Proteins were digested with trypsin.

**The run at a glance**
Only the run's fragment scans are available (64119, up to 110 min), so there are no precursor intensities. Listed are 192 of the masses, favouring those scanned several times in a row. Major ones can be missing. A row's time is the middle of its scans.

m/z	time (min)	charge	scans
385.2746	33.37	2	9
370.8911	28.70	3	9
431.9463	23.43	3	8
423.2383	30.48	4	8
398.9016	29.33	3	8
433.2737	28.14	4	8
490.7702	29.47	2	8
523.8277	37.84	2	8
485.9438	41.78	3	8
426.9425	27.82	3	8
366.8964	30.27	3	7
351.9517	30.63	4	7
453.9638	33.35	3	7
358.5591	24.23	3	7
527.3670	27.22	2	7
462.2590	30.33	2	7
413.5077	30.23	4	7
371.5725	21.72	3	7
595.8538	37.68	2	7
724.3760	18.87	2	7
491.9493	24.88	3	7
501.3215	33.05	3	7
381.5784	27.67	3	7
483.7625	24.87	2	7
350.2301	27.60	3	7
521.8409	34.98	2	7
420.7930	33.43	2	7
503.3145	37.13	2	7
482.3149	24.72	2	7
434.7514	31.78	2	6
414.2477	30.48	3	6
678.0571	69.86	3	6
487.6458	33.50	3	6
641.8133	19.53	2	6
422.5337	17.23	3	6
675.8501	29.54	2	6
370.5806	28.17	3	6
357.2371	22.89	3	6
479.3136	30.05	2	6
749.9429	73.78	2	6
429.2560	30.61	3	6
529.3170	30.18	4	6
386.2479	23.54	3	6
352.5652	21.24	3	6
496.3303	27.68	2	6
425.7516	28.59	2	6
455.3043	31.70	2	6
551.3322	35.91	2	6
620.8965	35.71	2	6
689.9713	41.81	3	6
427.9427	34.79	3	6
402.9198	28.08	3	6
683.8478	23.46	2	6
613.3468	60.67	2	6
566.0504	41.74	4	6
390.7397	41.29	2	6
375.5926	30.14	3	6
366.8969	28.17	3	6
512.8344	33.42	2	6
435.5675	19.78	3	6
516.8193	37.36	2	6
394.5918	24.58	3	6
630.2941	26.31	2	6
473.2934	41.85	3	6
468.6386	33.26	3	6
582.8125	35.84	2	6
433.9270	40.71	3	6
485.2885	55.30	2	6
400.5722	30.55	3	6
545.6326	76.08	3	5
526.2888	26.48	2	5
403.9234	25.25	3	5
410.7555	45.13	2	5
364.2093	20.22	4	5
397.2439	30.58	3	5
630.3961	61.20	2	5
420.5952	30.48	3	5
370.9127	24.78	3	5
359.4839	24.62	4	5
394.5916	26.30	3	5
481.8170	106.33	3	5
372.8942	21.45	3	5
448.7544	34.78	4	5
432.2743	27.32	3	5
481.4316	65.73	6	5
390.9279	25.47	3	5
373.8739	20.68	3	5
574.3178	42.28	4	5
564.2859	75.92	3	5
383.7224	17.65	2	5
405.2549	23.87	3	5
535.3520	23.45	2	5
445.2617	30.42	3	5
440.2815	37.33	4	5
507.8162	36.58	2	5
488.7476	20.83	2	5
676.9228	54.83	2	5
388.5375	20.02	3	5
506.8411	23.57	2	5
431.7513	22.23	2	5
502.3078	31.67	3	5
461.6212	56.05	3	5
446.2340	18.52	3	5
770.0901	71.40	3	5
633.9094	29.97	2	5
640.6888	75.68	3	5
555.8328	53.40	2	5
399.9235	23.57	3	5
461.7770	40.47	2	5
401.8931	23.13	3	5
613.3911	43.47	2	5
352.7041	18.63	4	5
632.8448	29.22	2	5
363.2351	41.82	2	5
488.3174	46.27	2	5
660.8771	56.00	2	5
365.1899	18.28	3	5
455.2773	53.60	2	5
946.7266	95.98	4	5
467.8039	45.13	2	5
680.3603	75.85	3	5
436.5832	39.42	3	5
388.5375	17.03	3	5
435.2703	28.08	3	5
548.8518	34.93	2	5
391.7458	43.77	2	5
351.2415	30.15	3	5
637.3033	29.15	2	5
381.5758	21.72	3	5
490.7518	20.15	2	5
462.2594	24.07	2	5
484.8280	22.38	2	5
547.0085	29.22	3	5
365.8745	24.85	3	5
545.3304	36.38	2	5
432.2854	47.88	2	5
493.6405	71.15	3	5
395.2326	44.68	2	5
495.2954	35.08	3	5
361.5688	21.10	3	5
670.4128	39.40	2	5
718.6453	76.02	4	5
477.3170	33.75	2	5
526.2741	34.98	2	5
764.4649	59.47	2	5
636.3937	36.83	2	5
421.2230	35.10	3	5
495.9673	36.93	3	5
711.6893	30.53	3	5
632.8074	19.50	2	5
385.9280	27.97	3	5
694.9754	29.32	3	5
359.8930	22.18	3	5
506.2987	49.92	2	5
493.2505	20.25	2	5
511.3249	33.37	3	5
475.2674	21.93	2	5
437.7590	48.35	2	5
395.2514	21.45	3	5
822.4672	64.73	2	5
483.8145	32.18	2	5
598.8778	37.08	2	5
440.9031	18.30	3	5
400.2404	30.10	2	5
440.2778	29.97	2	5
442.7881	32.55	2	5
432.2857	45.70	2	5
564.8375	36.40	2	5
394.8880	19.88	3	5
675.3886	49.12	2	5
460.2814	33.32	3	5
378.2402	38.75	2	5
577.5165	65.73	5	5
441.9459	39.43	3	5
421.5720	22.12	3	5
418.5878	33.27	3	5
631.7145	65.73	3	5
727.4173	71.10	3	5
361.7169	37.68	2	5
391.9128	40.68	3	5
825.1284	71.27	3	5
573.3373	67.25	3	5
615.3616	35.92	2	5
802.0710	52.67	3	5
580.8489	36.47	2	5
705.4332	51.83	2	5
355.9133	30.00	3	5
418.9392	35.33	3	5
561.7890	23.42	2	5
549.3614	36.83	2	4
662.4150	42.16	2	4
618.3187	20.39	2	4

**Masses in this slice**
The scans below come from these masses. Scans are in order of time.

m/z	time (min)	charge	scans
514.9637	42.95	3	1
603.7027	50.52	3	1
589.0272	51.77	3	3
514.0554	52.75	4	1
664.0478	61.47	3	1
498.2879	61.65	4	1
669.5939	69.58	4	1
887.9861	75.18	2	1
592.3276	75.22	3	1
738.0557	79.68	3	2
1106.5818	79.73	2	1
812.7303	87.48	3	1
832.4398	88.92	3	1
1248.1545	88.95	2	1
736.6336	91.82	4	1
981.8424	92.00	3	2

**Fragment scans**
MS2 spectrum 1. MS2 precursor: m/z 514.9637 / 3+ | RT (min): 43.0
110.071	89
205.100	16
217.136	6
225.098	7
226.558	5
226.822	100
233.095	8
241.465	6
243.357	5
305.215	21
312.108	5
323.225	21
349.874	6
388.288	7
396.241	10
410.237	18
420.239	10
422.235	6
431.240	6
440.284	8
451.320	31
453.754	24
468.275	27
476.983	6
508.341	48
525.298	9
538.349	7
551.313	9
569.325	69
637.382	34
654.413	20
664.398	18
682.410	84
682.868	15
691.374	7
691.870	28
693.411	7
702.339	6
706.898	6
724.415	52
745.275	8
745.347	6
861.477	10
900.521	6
Suggested sequence: (tmtpro)-YTLHSQ(deam)GK(tmtpro) (0.99)
Explained peaks: 110.071 = Imm-H, 682.410 = b3, 569.325 = b2, 724.415 = y4, 508.341 = y2, 637.382 = y3, 451.320 = y1, 468.275 = b1, 453.754 = b5(2+), 305.215 = cleaved tag, 654.413 = a3, 410.237 = b4(2+), 664.398 = b3-H2O, 861.477 = y5, 551.313 = b2-H2O, 440.284 = a1, 225.098 = int. HS, 431.240 = y5(2+), 422.235 = y5-H2O(2+)

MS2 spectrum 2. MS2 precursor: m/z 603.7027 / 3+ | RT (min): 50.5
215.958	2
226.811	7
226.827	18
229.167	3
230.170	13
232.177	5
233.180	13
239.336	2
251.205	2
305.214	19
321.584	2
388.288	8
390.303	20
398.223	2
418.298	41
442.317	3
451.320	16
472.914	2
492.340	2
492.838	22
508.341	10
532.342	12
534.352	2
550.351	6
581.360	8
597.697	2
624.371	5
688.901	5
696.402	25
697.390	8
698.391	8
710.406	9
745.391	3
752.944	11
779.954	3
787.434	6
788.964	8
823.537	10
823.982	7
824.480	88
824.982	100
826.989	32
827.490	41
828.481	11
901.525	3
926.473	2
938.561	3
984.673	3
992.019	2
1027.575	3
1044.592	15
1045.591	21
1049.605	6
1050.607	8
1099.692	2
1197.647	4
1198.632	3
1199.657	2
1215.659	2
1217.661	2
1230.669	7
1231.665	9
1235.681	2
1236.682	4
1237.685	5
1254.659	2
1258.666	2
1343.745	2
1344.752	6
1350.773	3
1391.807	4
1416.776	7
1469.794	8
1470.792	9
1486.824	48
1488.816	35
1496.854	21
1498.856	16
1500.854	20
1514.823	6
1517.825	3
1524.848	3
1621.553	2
Suggested sequence: (tmtpro)-IYEDTK(tmtpro)K(tmtpro) (0.99)
Explained peaks: 418.298 = b1, 696.402 = y6(2+), 492.838 = y3(2+), 390.303 = a1, 305.214 = cleaved tag, 451.320 = y1, 710.406 = b3, 581.360 = b2, 550.351 = y4(2+), 1391.807 = y6, 442.317 = y2(2+), 984.673 = y3, 597.697 = precursor-H2O(3+), 1099.692 = y4, 926.473 = b5

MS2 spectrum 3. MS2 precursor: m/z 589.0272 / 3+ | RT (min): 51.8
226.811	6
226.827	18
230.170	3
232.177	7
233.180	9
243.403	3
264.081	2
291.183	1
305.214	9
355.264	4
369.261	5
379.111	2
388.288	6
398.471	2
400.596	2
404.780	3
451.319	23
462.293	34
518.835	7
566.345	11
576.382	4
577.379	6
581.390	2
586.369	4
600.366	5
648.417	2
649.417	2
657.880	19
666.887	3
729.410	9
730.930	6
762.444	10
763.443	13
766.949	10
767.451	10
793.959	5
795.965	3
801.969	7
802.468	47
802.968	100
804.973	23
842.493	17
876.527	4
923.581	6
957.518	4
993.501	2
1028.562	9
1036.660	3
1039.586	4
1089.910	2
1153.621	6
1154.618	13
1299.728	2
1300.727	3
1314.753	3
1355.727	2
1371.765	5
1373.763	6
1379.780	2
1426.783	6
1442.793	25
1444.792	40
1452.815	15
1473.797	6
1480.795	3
Suggested sequence: (tmtpro)-K(tmtpro)ADLYDK(tmtpro) (0.99)
Explained peaks: 462.293 = b3(2+), 451.319 = y1, 657.880 = b6(2+), 842.493 = y4, 566.345 = y2, 729.410 = y3, 305.214 = cleaved tag, 1028.562 = y6, 518.835 = b4(2+), 923.581 = b3, 600.366 = b5(2+), 369.261 = b1(2+), 957.518 = y5, 404.780 = b2(2+), 1036.660 = b4, 1314.753 = b6

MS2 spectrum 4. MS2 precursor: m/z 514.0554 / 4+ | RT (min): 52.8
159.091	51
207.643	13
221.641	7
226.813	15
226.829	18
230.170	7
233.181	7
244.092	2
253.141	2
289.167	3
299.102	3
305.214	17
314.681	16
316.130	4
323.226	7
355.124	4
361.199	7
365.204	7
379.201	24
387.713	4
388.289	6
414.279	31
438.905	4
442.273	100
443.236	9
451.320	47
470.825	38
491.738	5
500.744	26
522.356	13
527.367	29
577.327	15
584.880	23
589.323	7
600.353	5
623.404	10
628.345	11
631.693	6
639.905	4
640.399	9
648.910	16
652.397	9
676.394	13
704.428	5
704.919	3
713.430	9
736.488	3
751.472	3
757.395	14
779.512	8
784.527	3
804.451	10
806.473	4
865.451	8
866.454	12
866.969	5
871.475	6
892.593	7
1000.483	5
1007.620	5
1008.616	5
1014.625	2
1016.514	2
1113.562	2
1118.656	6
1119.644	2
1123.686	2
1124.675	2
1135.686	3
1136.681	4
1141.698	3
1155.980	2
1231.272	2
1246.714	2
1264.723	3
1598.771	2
Suggested sequence: (tmtpro)-HWEQDLGK(tmtpro)K(tmtpro) (0.99)
Explained peaks: 442.273 = b1, 159.091 = Imm-W, 451.320 = y1, 470.825 = y3(2+), 414.279 = a1, 527.367 = y4(2+), 500.744 = b5(2+), 379.201 = b3(2+), 584.880 = y5(2+), 305.214 = cleaved tag, 314.681 = b2(2+), 648.910 = y6(2+), 757.395 = b3, 640.399 = y6-NH3(2+), 713.430 = y7(2+), 221.641 = b1(2+), 491.738 = b5-H2O(2+), 600.353 = a2, 704.428 = y7-H2O(2+), 1000.483 = b5, 639.905 = y6-H2O(2+), 316.130 = int. WE, 806.473 = y8(2+), 704.919 = y7-NH3(2+), 244.092 = int. QD, 1113.562 = b6

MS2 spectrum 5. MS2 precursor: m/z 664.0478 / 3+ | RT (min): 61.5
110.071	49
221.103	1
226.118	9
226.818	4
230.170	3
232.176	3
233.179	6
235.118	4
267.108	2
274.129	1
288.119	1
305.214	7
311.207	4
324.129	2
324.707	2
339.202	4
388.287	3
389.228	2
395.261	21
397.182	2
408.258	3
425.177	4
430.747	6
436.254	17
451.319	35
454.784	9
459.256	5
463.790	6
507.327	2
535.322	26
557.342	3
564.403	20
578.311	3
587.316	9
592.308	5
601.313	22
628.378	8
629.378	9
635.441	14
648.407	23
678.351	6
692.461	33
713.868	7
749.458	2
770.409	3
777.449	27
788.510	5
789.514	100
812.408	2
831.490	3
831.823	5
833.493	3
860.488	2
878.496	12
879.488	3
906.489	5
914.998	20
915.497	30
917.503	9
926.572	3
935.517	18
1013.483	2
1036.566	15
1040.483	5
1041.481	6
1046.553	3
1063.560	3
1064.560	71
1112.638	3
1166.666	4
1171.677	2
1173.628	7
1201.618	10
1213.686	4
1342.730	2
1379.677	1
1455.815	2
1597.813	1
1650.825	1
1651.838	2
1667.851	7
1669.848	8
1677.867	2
Suggested sequence: (tmtpro)-MVLETGEHPGALK(tmtpro) (0.99)
Explained peaks: 789.514 = y5, 1064.560 = b7, 110.071 = Imm-H, 451.319 = y1, 692.461 = y4, 777.449 = b4, 535.322 = b2, 648.407 = b3, 601.313 = b8(2+), 395.261 = y5(2+), 564.403 = y2, 935.517 = b6, 436.254 = b1, 1036.566 = a7, 635.441 = y3, 878.496 = b5, 1201.618 = b8, 226.118 = int. PGA, 917.503 = b6-H2O, 713.868 = b11(2+), 1173.628 = a8, 305.214 = cleaved tag, 678.351 = b10(2+), 463.790 = y6(2+), 592.308 = b8-H2O(2+), 235.118 = int. HP, 1213.686 = y9, 425.177 = int. TGEH, 339.202 = int. PGAL, 770.409 = b12(2+), 408.258 = a1, 926.572 = y6, 1112.638 = y8, 1046.553 = b7-H2O, 267.108 = int. EH, 749.458 = a4, 324.129 = int. GEH, 1455.815 = y11, 507.327 = a2, 1342.730 = y10, 860.488 = b5-H2O, 288.119 = int. ETG

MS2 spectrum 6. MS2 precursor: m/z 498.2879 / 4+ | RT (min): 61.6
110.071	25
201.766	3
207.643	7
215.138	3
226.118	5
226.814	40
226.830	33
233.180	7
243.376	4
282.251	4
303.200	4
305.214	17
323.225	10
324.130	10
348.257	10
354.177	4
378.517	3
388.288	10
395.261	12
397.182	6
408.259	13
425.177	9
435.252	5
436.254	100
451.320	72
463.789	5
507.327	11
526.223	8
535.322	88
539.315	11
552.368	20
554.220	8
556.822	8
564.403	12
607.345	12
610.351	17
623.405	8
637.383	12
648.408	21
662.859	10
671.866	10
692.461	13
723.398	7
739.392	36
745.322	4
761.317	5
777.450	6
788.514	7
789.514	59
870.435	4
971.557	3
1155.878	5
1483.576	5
Same neutral mass as scan 5, in a different charge state and at about the same time. The peaks in common include that scan's b3, b4, y1, y2, y4, y5, y5(2+) and y6(2+).
Suggested sequence: (tmtpro)-MVLETGEHPGALK(tmtpro) (0.99)
Explained peaks: 436.254 = b1, 535.322 = b2, 451.320 = y1, 789.514 = y5, 110.071 = Imm-H, 648.408 = b3, 305.214 = cleaved tag, 408.259 = a1, 692.461 = y4, 564.403 = y2, 395.261 = y5(2+), 607.345 = y9(2+), 507.327 = a2, 662.859 = y10-H2O(2+), 324.130 = int. GEH, 671.866 = y10(2+), 425.177 = int. TGEH, 556.822 = y8(2+), 777.450 = b4, 463.789 = y6(2+), 226.118 = int. PGA
Apparently also in the isolation window: (tmtpro)-SFAEMATK(tmtpro) (3+), giving 539.315 = b2, 552.368 = y2, 610.351 = b3, 623.405 = y3, 739.392 = b4, 870.435 = b5

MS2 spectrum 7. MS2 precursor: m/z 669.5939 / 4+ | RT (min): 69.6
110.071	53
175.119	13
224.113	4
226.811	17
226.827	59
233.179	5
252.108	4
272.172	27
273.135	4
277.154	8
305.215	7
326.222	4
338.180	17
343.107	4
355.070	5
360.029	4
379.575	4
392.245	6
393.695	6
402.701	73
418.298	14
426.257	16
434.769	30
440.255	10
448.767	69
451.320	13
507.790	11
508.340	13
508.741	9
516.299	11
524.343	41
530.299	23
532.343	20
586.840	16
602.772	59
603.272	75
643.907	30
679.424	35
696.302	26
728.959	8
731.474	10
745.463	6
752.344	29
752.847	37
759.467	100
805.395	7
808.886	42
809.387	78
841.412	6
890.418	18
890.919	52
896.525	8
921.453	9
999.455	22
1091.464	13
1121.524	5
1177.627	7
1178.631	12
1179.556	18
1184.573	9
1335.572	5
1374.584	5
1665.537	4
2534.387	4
Suggested sequence: (tmtpro)-IGGLNHYLLADGMPDERENTR (0.99)
Explained peaks: 759.467 = b5, 809.387 = y14(2+) 13C, 603.272 = y10(2+) 13C, 402.701 = y6(2+), 448.767 = b6(2+), 602.772 = y10(2+), 110.071 = Imm-H, 808.886 = y14(2+), 752.847 = y13(2+) 13C, 752.344 = y13(2+), 530.299 = b7(2+), 999.455 = y8-NH3, 532.343 = b3, 890.418 = y15(2+), 338.180 = y5(2+), 586.840 = b8(2+), 418.298 = b1, 175.119 = y1, 440.255 = b6-NH3(2+), 731.474 = a5, 508.741 = y8(2+), 896.525 = b6, 277.154 = int. YL, 305.215 = cleaved tag, 393.695 = y6-H2O(2+), 252.108 = int. NH, 224.113 = int. NH-CO

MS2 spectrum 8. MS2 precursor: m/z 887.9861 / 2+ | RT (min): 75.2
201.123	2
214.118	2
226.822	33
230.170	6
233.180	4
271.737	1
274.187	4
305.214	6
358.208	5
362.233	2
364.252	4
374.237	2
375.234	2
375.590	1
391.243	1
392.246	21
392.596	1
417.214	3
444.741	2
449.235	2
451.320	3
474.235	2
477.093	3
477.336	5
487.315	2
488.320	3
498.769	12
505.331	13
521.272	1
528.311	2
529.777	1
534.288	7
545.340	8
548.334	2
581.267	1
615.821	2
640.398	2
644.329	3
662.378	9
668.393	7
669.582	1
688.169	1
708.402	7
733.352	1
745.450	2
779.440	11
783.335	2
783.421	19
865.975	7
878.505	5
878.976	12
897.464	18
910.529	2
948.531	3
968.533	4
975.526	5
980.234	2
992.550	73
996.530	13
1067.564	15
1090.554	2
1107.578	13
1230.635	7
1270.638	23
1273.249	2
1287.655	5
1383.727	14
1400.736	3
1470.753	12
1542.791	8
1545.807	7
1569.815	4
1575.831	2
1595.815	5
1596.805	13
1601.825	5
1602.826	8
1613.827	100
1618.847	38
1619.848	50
Suggested sequence: (tmtpro)-SIYDNVAYGLTVR (0.99)
Explained peaks: 992.550 = y9, 1270.638 = y11, 392.246 = b1, 783.421 = b4, 897.464 = b5, 1067.564 = b7, 1383.727 = y12, 505.331 = b2, 1107.578 = y10, 996.530 = b6, 878.976 = precursor-H2O(2+), 779.440 = y7, 545.340 = y5, 668.393 = b3, 708.402 = y6, 1230.635 = b8, 305.214 = cleaved tag, 975.526 = y9-NH3, 358.208 = y3-NH3, 477.336 = a2, 878.505 = y8, 1287.655 = b9, 968.533 = a6, 364.252 = a1, 274.187 = y2, 1400.736 = b10, 488.320 = y4, 375.234 = y3, 640.398 = a3, 201.123 = int. TV, 487.315 = b2-H2O, 1090.554 = y10-NH3, 214.118 = int. NV, 528.311 = y5-NH3

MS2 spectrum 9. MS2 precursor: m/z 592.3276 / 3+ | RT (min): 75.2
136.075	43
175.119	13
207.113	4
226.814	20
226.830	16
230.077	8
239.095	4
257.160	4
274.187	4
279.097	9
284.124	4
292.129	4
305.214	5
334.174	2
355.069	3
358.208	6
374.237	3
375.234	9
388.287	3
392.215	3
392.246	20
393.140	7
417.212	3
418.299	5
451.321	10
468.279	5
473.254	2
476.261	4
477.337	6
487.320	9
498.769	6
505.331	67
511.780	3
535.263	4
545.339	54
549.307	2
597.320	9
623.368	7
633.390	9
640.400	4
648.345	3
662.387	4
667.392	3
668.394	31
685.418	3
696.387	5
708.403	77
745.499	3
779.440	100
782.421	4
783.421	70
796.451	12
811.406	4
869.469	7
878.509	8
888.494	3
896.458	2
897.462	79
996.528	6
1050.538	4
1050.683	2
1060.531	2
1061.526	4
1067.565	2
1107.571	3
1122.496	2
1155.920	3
Same neutral mass as scan 8, at another charge and at about the same time. Shared peaks include that scan's b7, y2, y3, y5, y6, y7, y8 and y10.
Suggested sequence: (tmtpro)-SIYDNVAYGLTVR (0.99)
Explained peaks: 779.440 = y7, 897.462 = b5, 708.403 = y6, 783.421 = b4, 505.331 = b2, 545.339 = y5, 136.075 = Imm-Y, 668.394 = b3, 392.246 = b1, 175.119 = y1, 279.097 = int. YD, 375.234 = y3, 487.320 = b2-H2O, 230.077 = int. DN, 878.509 = y8, 393.140 = int. YDN, 869.469 = a5, 358.208 = y3-NH3, 477.337 = a2, 996.528 = b6, 305.214 = cleaved tag, 274.187 = y2, 292.129 = int. AYG, 1050.538 = b7-NH3, 640.400 = a3, 257.160 = y2-NH3, 1107.571 = y10, 1067.565 = b7, 334.174 = int. VAY

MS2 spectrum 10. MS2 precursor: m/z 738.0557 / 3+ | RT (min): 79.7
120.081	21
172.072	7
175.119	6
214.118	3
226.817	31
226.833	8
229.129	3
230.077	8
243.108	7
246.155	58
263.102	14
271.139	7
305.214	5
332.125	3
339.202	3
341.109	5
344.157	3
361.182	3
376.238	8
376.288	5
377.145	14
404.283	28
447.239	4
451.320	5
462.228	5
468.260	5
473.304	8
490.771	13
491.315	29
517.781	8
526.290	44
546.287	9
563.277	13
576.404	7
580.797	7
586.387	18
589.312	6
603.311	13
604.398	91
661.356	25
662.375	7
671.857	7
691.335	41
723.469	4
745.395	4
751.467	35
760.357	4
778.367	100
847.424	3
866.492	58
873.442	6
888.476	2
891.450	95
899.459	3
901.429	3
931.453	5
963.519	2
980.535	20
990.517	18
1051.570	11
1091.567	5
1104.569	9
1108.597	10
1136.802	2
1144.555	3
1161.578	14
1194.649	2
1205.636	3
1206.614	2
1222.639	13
Suggested sequence: (tmtpro)-VSIFDNAGNVISGATTDAR (0.99)
Explained peaks: 778.367 = y8, 891.450 = y9, 604.398 = b3, 866.492 = b5, 246.155 = y2, 691.335 = y7, 751.467 = b4, 491.315 = b2, 404.283 = b1, 120.081 = Imm-F, 980.535 = b6, 990.517 = y10, 586.387 = b3-H2O, 1161.578 = y12, 377.145 = int. FDN, 263.102 = int. FD, 563.277 = y5, 1222.639 = b9, 1051.570 = b7, 1108.597 = b8, 1104.569 = y11, 473.304 = b2-H2O, 230.077 = int. DN, 172.072 = int. GN, 576.404 = a3, 271.139 = int. GNV, 243.108 = int. NAG, 175.119 = y1, 873.442 = y9-H2O, 1091.567 = b8-NH3, 305.214 = cleaved tag, 376.288 = a1, 462.228 = y4, 760.357 = y8-H2O, 723.469 = a4, 214.118 = int. NV, 1144.555 = y12-NH3, 344.157 = y3-NH3, 361.182 = y3, 229.129 = y2-NH3, 963.519 = b6-NH3, 1194.649 = a9

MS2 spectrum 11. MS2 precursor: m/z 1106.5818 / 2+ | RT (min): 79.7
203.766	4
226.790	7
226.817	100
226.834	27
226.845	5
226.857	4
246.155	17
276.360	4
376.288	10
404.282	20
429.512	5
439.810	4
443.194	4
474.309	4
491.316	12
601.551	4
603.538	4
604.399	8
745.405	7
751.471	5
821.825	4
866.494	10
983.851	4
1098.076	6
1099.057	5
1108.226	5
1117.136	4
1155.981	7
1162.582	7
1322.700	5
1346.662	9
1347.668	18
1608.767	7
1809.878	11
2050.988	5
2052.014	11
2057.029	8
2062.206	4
Same neutral mass as scan 10, at another charge and at about the same time. The peaks in common include scan 10's b1, b2, b3, b4, b5 and y2.
Suggested sequence: (tmtpro)-VSIFDNAGNVISGATTDAR (0.90)
Explained peaks: 404.282 = b1, 246.155 = y2, 491.316 = b2, 376.288 = a1, 866.494 = b5, 1346.662 = y14, 604.399 = b3, 1608.767 = y16, 1098.076 = precursor-NH3(2+), 751.471 = b4

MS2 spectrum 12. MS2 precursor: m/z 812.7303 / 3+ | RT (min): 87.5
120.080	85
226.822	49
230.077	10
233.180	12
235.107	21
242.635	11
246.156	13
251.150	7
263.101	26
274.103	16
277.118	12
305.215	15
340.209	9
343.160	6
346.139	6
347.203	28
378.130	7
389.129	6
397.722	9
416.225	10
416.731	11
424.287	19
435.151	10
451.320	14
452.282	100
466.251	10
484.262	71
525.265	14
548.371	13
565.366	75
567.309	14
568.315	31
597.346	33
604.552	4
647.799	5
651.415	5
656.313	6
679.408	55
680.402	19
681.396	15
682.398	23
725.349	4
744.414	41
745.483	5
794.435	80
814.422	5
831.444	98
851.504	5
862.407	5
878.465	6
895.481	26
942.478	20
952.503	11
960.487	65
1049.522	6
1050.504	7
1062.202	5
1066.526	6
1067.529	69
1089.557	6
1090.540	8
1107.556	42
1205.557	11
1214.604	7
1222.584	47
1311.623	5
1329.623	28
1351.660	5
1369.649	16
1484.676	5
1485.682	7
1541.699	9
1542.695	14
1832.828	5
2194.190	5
Suggested sequence: (tmtpro)-FLNDTGDFDFESFIHTAR (0.99)
Explained peaks: 452.282 = b1, 831.444 = y7, 120.080 = Imm-F, 794.435 = b4, 565.366 = b2, 484.262 = y4, 1067.529 = b7, 960.487 = y8, 679.408 = b3, 1222.584 = y10, 1107.556 = y9, 744.414 = y6, 597.346 = y5, 347.203 = y3, 1329.623 = b9, 895.481 = b5, 263.101 = int. DF, 235.107 = int. SF, 942.478 = y8-H2O, 424.287 = a1, 1369.649 = y11, 274.103 = int. DTG, 305.215 = cleaved tag, 1542.695 = y13 13C, 246.156 = y2, 277.118 = int. FE, 952.503 = b6, 1205.557 = y10-NH3, 242.635 = y4(2+), 230.077 = int. ND, 435.151 = int. GDFD, 466.251 = y4-H2O, 416.225 = y7(2+), 1541.699 = y13, 378.130 = int. DFD, 251.150 = int. IH, 1050.504 = b7-NH3, 1485.682 = y12 13C, 1214.604 = b8, 1049.522 = b7-H2O, 343.160 = int. LND, 389.129 = int. DTGD, 651.415 = a3, 1484.676 = y12, 1311.623 = b9-H2O, 814.422 = y7-NH3

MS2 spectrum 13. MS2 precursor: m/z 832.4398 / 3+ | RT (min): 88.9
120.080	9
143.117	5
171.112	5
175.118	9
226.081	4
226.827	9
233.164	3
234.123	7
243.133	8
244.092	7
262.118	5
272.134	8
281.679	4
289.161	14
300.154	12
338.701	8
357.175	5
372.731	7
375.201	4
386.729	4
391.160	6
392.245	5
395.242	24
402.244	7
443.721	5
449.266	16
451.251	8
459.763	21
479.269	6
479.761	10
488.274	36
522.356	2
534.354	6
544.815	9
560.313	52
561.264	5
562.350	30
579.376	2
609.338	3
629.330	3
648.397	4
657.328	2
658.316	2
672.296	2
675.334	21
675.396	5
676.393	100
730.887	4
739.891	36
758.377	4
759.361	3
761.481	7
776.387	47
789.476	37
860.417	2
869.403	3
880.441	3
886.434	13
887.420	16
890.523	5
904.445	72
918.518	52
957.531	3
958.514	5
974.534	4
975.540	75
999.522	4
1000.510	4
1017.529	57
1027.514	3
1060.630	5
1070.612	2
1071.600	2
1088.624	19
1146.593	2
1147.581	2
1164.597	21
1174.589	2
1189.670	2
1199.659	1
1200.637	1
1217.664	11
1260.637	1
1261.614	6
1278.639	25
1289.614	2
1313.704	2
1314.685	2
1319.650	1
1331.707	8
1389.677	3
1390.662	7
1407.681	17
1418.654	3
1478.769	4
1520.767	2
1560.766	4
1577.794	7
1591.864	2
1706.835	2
Suggested sequence: (tmtpro)-SGLNLEGLENFIQTDASINR (0.99)
Explained peaks: 676.393 = b4, 975.540 = b7, 904.445 = y8, 1017.529 = y9, 560.313 = y5, 918.518 = b6, 776.387 = y7, 789.476 = b5, 562.350 = b3, 1278.639 = y11, 675.334 = y6, 1164.597 = y10, 1088.624 = b8, 1407.681 = y12, 449.266 = b2, 887.420 = y8-NH3, 289.161 = y2, 886.434 = y8-H2O, 300.154 = int. LEG, 1217.664 = b9, 120.080 = Imm-F, 175.118 = y1, 243.133 = int. LE, 272.134 = y2-NH3, 1331.707 = b10, 761.481 = a5, 234.123 = int. NF-CO, 1390.662 = y12-NH3, 244.092 = int. EN, 402.244 = y3, 1577.794 = y14, 534.354 = a3, 391.160 = int. ENF, 1261.614 = y11-NH3, 443.721 = y8-H2O(2+), 143.117 = int. GL-CO, 392.245 = b1, 958.514 = b7-NH3, 171.112 = int. GL, 262.118 = int. NF, 890.523 = a6, 1060.630 = a8, 357.175 = int. NLE, 1560.766 = y14-NH3, 758.377 = y7-H2O, 648.397 = a4, 1478.769 = b11, 1000.510 = y9-NH3, 226.081 = int. EN-H2O, 375.201 = int. NFI, 999.522 = y9-H2O, 957.531 = b7-H2O, 759.361 = y7-NH3, 1389.677 = y12-H2O, 658.316 = y6-NH3, 657.328 = y6-H2O, 1070.612 = b8-H2O, 1189.670 = a9, 1520.767 = y13, 1591.864 = b12, 1071.600 = b8-NH3, 1146.593 = y10-H2O, 1313.704 = b10-H2O, 1314.685 = b10-NH3, 1706.835 = y15, 1199.659 = b9-H2O, 1260.637 = y11-H2O, 1200.637 = b9-NH3

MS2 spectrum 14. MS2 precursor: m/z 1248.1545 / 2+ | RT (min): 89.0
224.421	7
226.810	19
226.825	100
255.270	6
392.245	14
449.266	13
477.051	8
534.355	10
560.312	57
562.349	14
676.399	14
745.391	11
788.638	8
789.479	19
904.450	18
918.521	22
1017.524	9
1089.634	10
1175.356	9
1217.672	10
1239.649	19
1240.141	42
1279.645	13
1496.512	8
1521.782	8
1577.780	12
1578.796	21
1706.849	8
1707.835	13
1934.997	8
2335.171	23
Same neutral mass as scan 13, in a different charge state and at about the same time. The peaks in common include that scan's b5, b6, b9, y5, y8, y9, y14 and y15.
Suggested sequence: (tmtpro)-SGLNLEGLENFIQTDASINR (0.99)
Explained peaks: 560.312 = y5, 1240.141 = precursor-NH3(2+) 13C, 918.521 = b6, 1578.796 = y14 13C, 1239.649 = precursor-NH3(2+), 789.479 = b5, 904.450 = y8, 562.349 = b3, 392.245 = b1, 676.399 = b4, 449.266 = b2, 1577.780 = y14, 1217.672 = b9, 534.355 = a3, 1017.524 = y9, 1706.849 = y15

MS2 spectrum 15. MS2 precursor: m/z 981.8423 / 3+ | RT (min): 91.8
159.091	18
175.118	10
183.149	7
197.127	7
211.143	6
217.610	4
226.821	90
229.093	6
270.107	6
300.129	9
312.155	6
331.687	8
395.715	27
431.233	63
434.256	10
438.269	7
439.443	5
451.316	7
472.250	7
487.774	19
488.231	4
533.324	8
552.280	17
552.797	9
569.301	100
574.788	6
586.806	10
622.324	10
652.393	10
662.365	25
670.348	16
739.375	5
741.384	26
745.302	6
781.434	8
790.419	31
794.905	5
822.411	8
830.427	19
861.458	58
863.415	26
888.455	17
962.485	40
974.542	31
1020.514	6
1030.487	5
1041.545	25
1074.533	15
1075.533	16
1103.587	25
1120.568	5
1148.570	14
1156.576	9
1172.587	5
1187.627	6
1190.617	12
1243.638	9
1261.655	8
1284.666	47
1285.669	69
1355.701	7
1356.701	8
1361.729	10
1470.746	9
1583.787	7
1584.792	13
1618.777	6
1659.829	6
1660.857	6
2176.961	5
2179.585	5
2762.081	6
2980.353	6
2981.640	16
Suggested sequence: (tmtpro)-EVEQALESAVNNAPIWFATPPAER (0.99)
Explained peaks: 569.301 = y5, 1285.669 = y11 13C, 861.458 = b5, 1284.666 = y11, 974.542 = b6, 790.419 = b4, 741.384 = y7, 1103.587 = b7, 662.365 = b3, 159.091 = Imm-W, 888.455 = y8, 552.280 = y5-NH3, 670.348 = y6, 1075.533 = y9 13C, 1074.533 = y9, 1190.617 = b8, 434.256 = b1, 175.118 = y1, 300.129 = int. NNA, 1243.638 = b9-H2O, 1356.701 = y12 13C, 1261.655 = b9, 533.324 = b2, 1355.701 = y12, 183.149 = int. PI-CO, 472.250 = y4, 1583.787 = y14, 1659.829 = b13, 229.093 = int. NN, 211.143 = int. PI

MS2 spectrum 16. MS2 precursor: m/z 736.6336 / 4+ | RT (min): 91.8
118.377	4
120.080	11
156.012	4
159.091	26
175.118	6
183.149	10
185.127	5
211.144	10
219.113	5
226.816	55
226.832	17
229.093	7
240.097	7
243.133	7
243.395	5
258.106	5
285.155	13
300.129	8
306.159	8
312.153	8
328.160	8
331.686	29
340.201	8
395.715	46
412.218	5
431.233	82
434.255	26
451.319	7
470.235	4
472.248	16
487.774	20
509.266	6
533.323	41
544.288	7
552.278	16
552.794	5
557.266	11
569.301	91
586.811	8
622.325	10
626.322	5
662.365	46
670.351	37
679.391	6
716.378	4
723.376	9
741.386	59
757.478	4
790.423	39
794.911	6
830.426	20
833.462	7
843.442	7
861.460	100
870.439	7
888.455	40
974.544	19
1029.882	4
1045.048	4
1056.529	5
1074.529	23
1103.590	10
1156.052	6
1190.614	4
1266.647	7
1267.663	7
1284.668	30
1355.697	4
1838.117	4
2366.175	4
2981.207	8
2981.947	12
The same neutral mass as scan 15, in a different charge state and at about the same time. Shared peaks include scan 15's y4, y5, y6, y7, y8, y9, y11 and y12.
Suggested sequence: (tmtpro)-EVEQALESAVNNAPIWFATPPAER (0.99)
Explained peaks: 861.460 = b5, 569.301 = y5, 741.386 = y7, 662.365 = b3, 533.323 = b2, 888.455 = y8, 790.423 = b4, 670.351 = y6, 1284.668 = y11, 159.091 = Imm-W, 434.255 = b1, 1074.529 = y9, 974.544 = b6, 472.248 = y4, 552.278 = y5-NH3, 285.155 = y5(2+), 120.080 = Imm-F, 183.149 = int. PI-CO, 1103.590 = b7, 211.144 = int. PI, 723.376 = y7-H2O, 328.160 = int. VNN, 300.129 = int. NNA, 544.288 = int. PIWF, 870.439 = y8-H2O, 229.093 = int. NN, 240.097 = int. EQ-H2O, 833.462 = a5, 843.442 = b5-H2O, 243.133 = int. LE, 1266.647 = y11-H2O, 175.118 = y1, 185.127 = int. AL, 258.106 = int. EQ, 219.113 = int. FA, 1056.529 = y9-H2O, 1355.697 = y12, 1190.614 = b8, 716.378 = int. PIWFAT

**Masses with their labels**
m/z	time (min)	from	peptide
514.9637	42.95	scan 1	(tmtpro)-YTLHSQ(deam)GK(tmtpro)
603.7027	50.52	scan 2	(tmtpro)-IYEDTK(tmtpro)K(tmtpro)
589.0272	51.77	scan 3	(tmtpro)-K(tmtpro)ADLYDK(tmtpro)
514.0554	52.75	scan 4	(tmtpro)-HWEQDLGK(tmtpro)K(tmtpro)
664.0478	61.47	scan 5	(tmtpro)-MVLETGEHPGALK(tmtpro)
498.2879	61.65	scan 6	(tmtpro)-MVLETGEHPGALK(tmtpro)
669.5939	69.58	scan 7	(tmtpro)-IGGLNHYLLADGMPDERENTR
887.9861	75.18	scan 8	(tmtpro)-SIYDNVAYGLTVR
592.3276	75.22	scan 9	(tmtpro)-SIYDNVAYGLTVR
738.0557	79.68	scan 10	(tmtpro)-VSIFDNAGNVISGATTDAR
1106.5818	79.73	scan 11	(tmtpro)-VSIFDNAGNVISGATTDAR
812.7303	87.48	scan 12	(tmtpro)-FLNDTGDFDFESFIHTAR
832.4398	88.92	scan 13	(tmtpro)-SGLNLEGLENFIQTDASINR
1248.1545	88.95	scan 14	(tmtpro)-SGLNLEGLENFIQTDASINR
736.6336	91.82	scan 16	(tmtpro)-EVEQALESAVNNAPIWFATPPAER
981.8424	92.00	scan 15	(tmtpro)-EVEQALESAVNNAPIWFATPPAER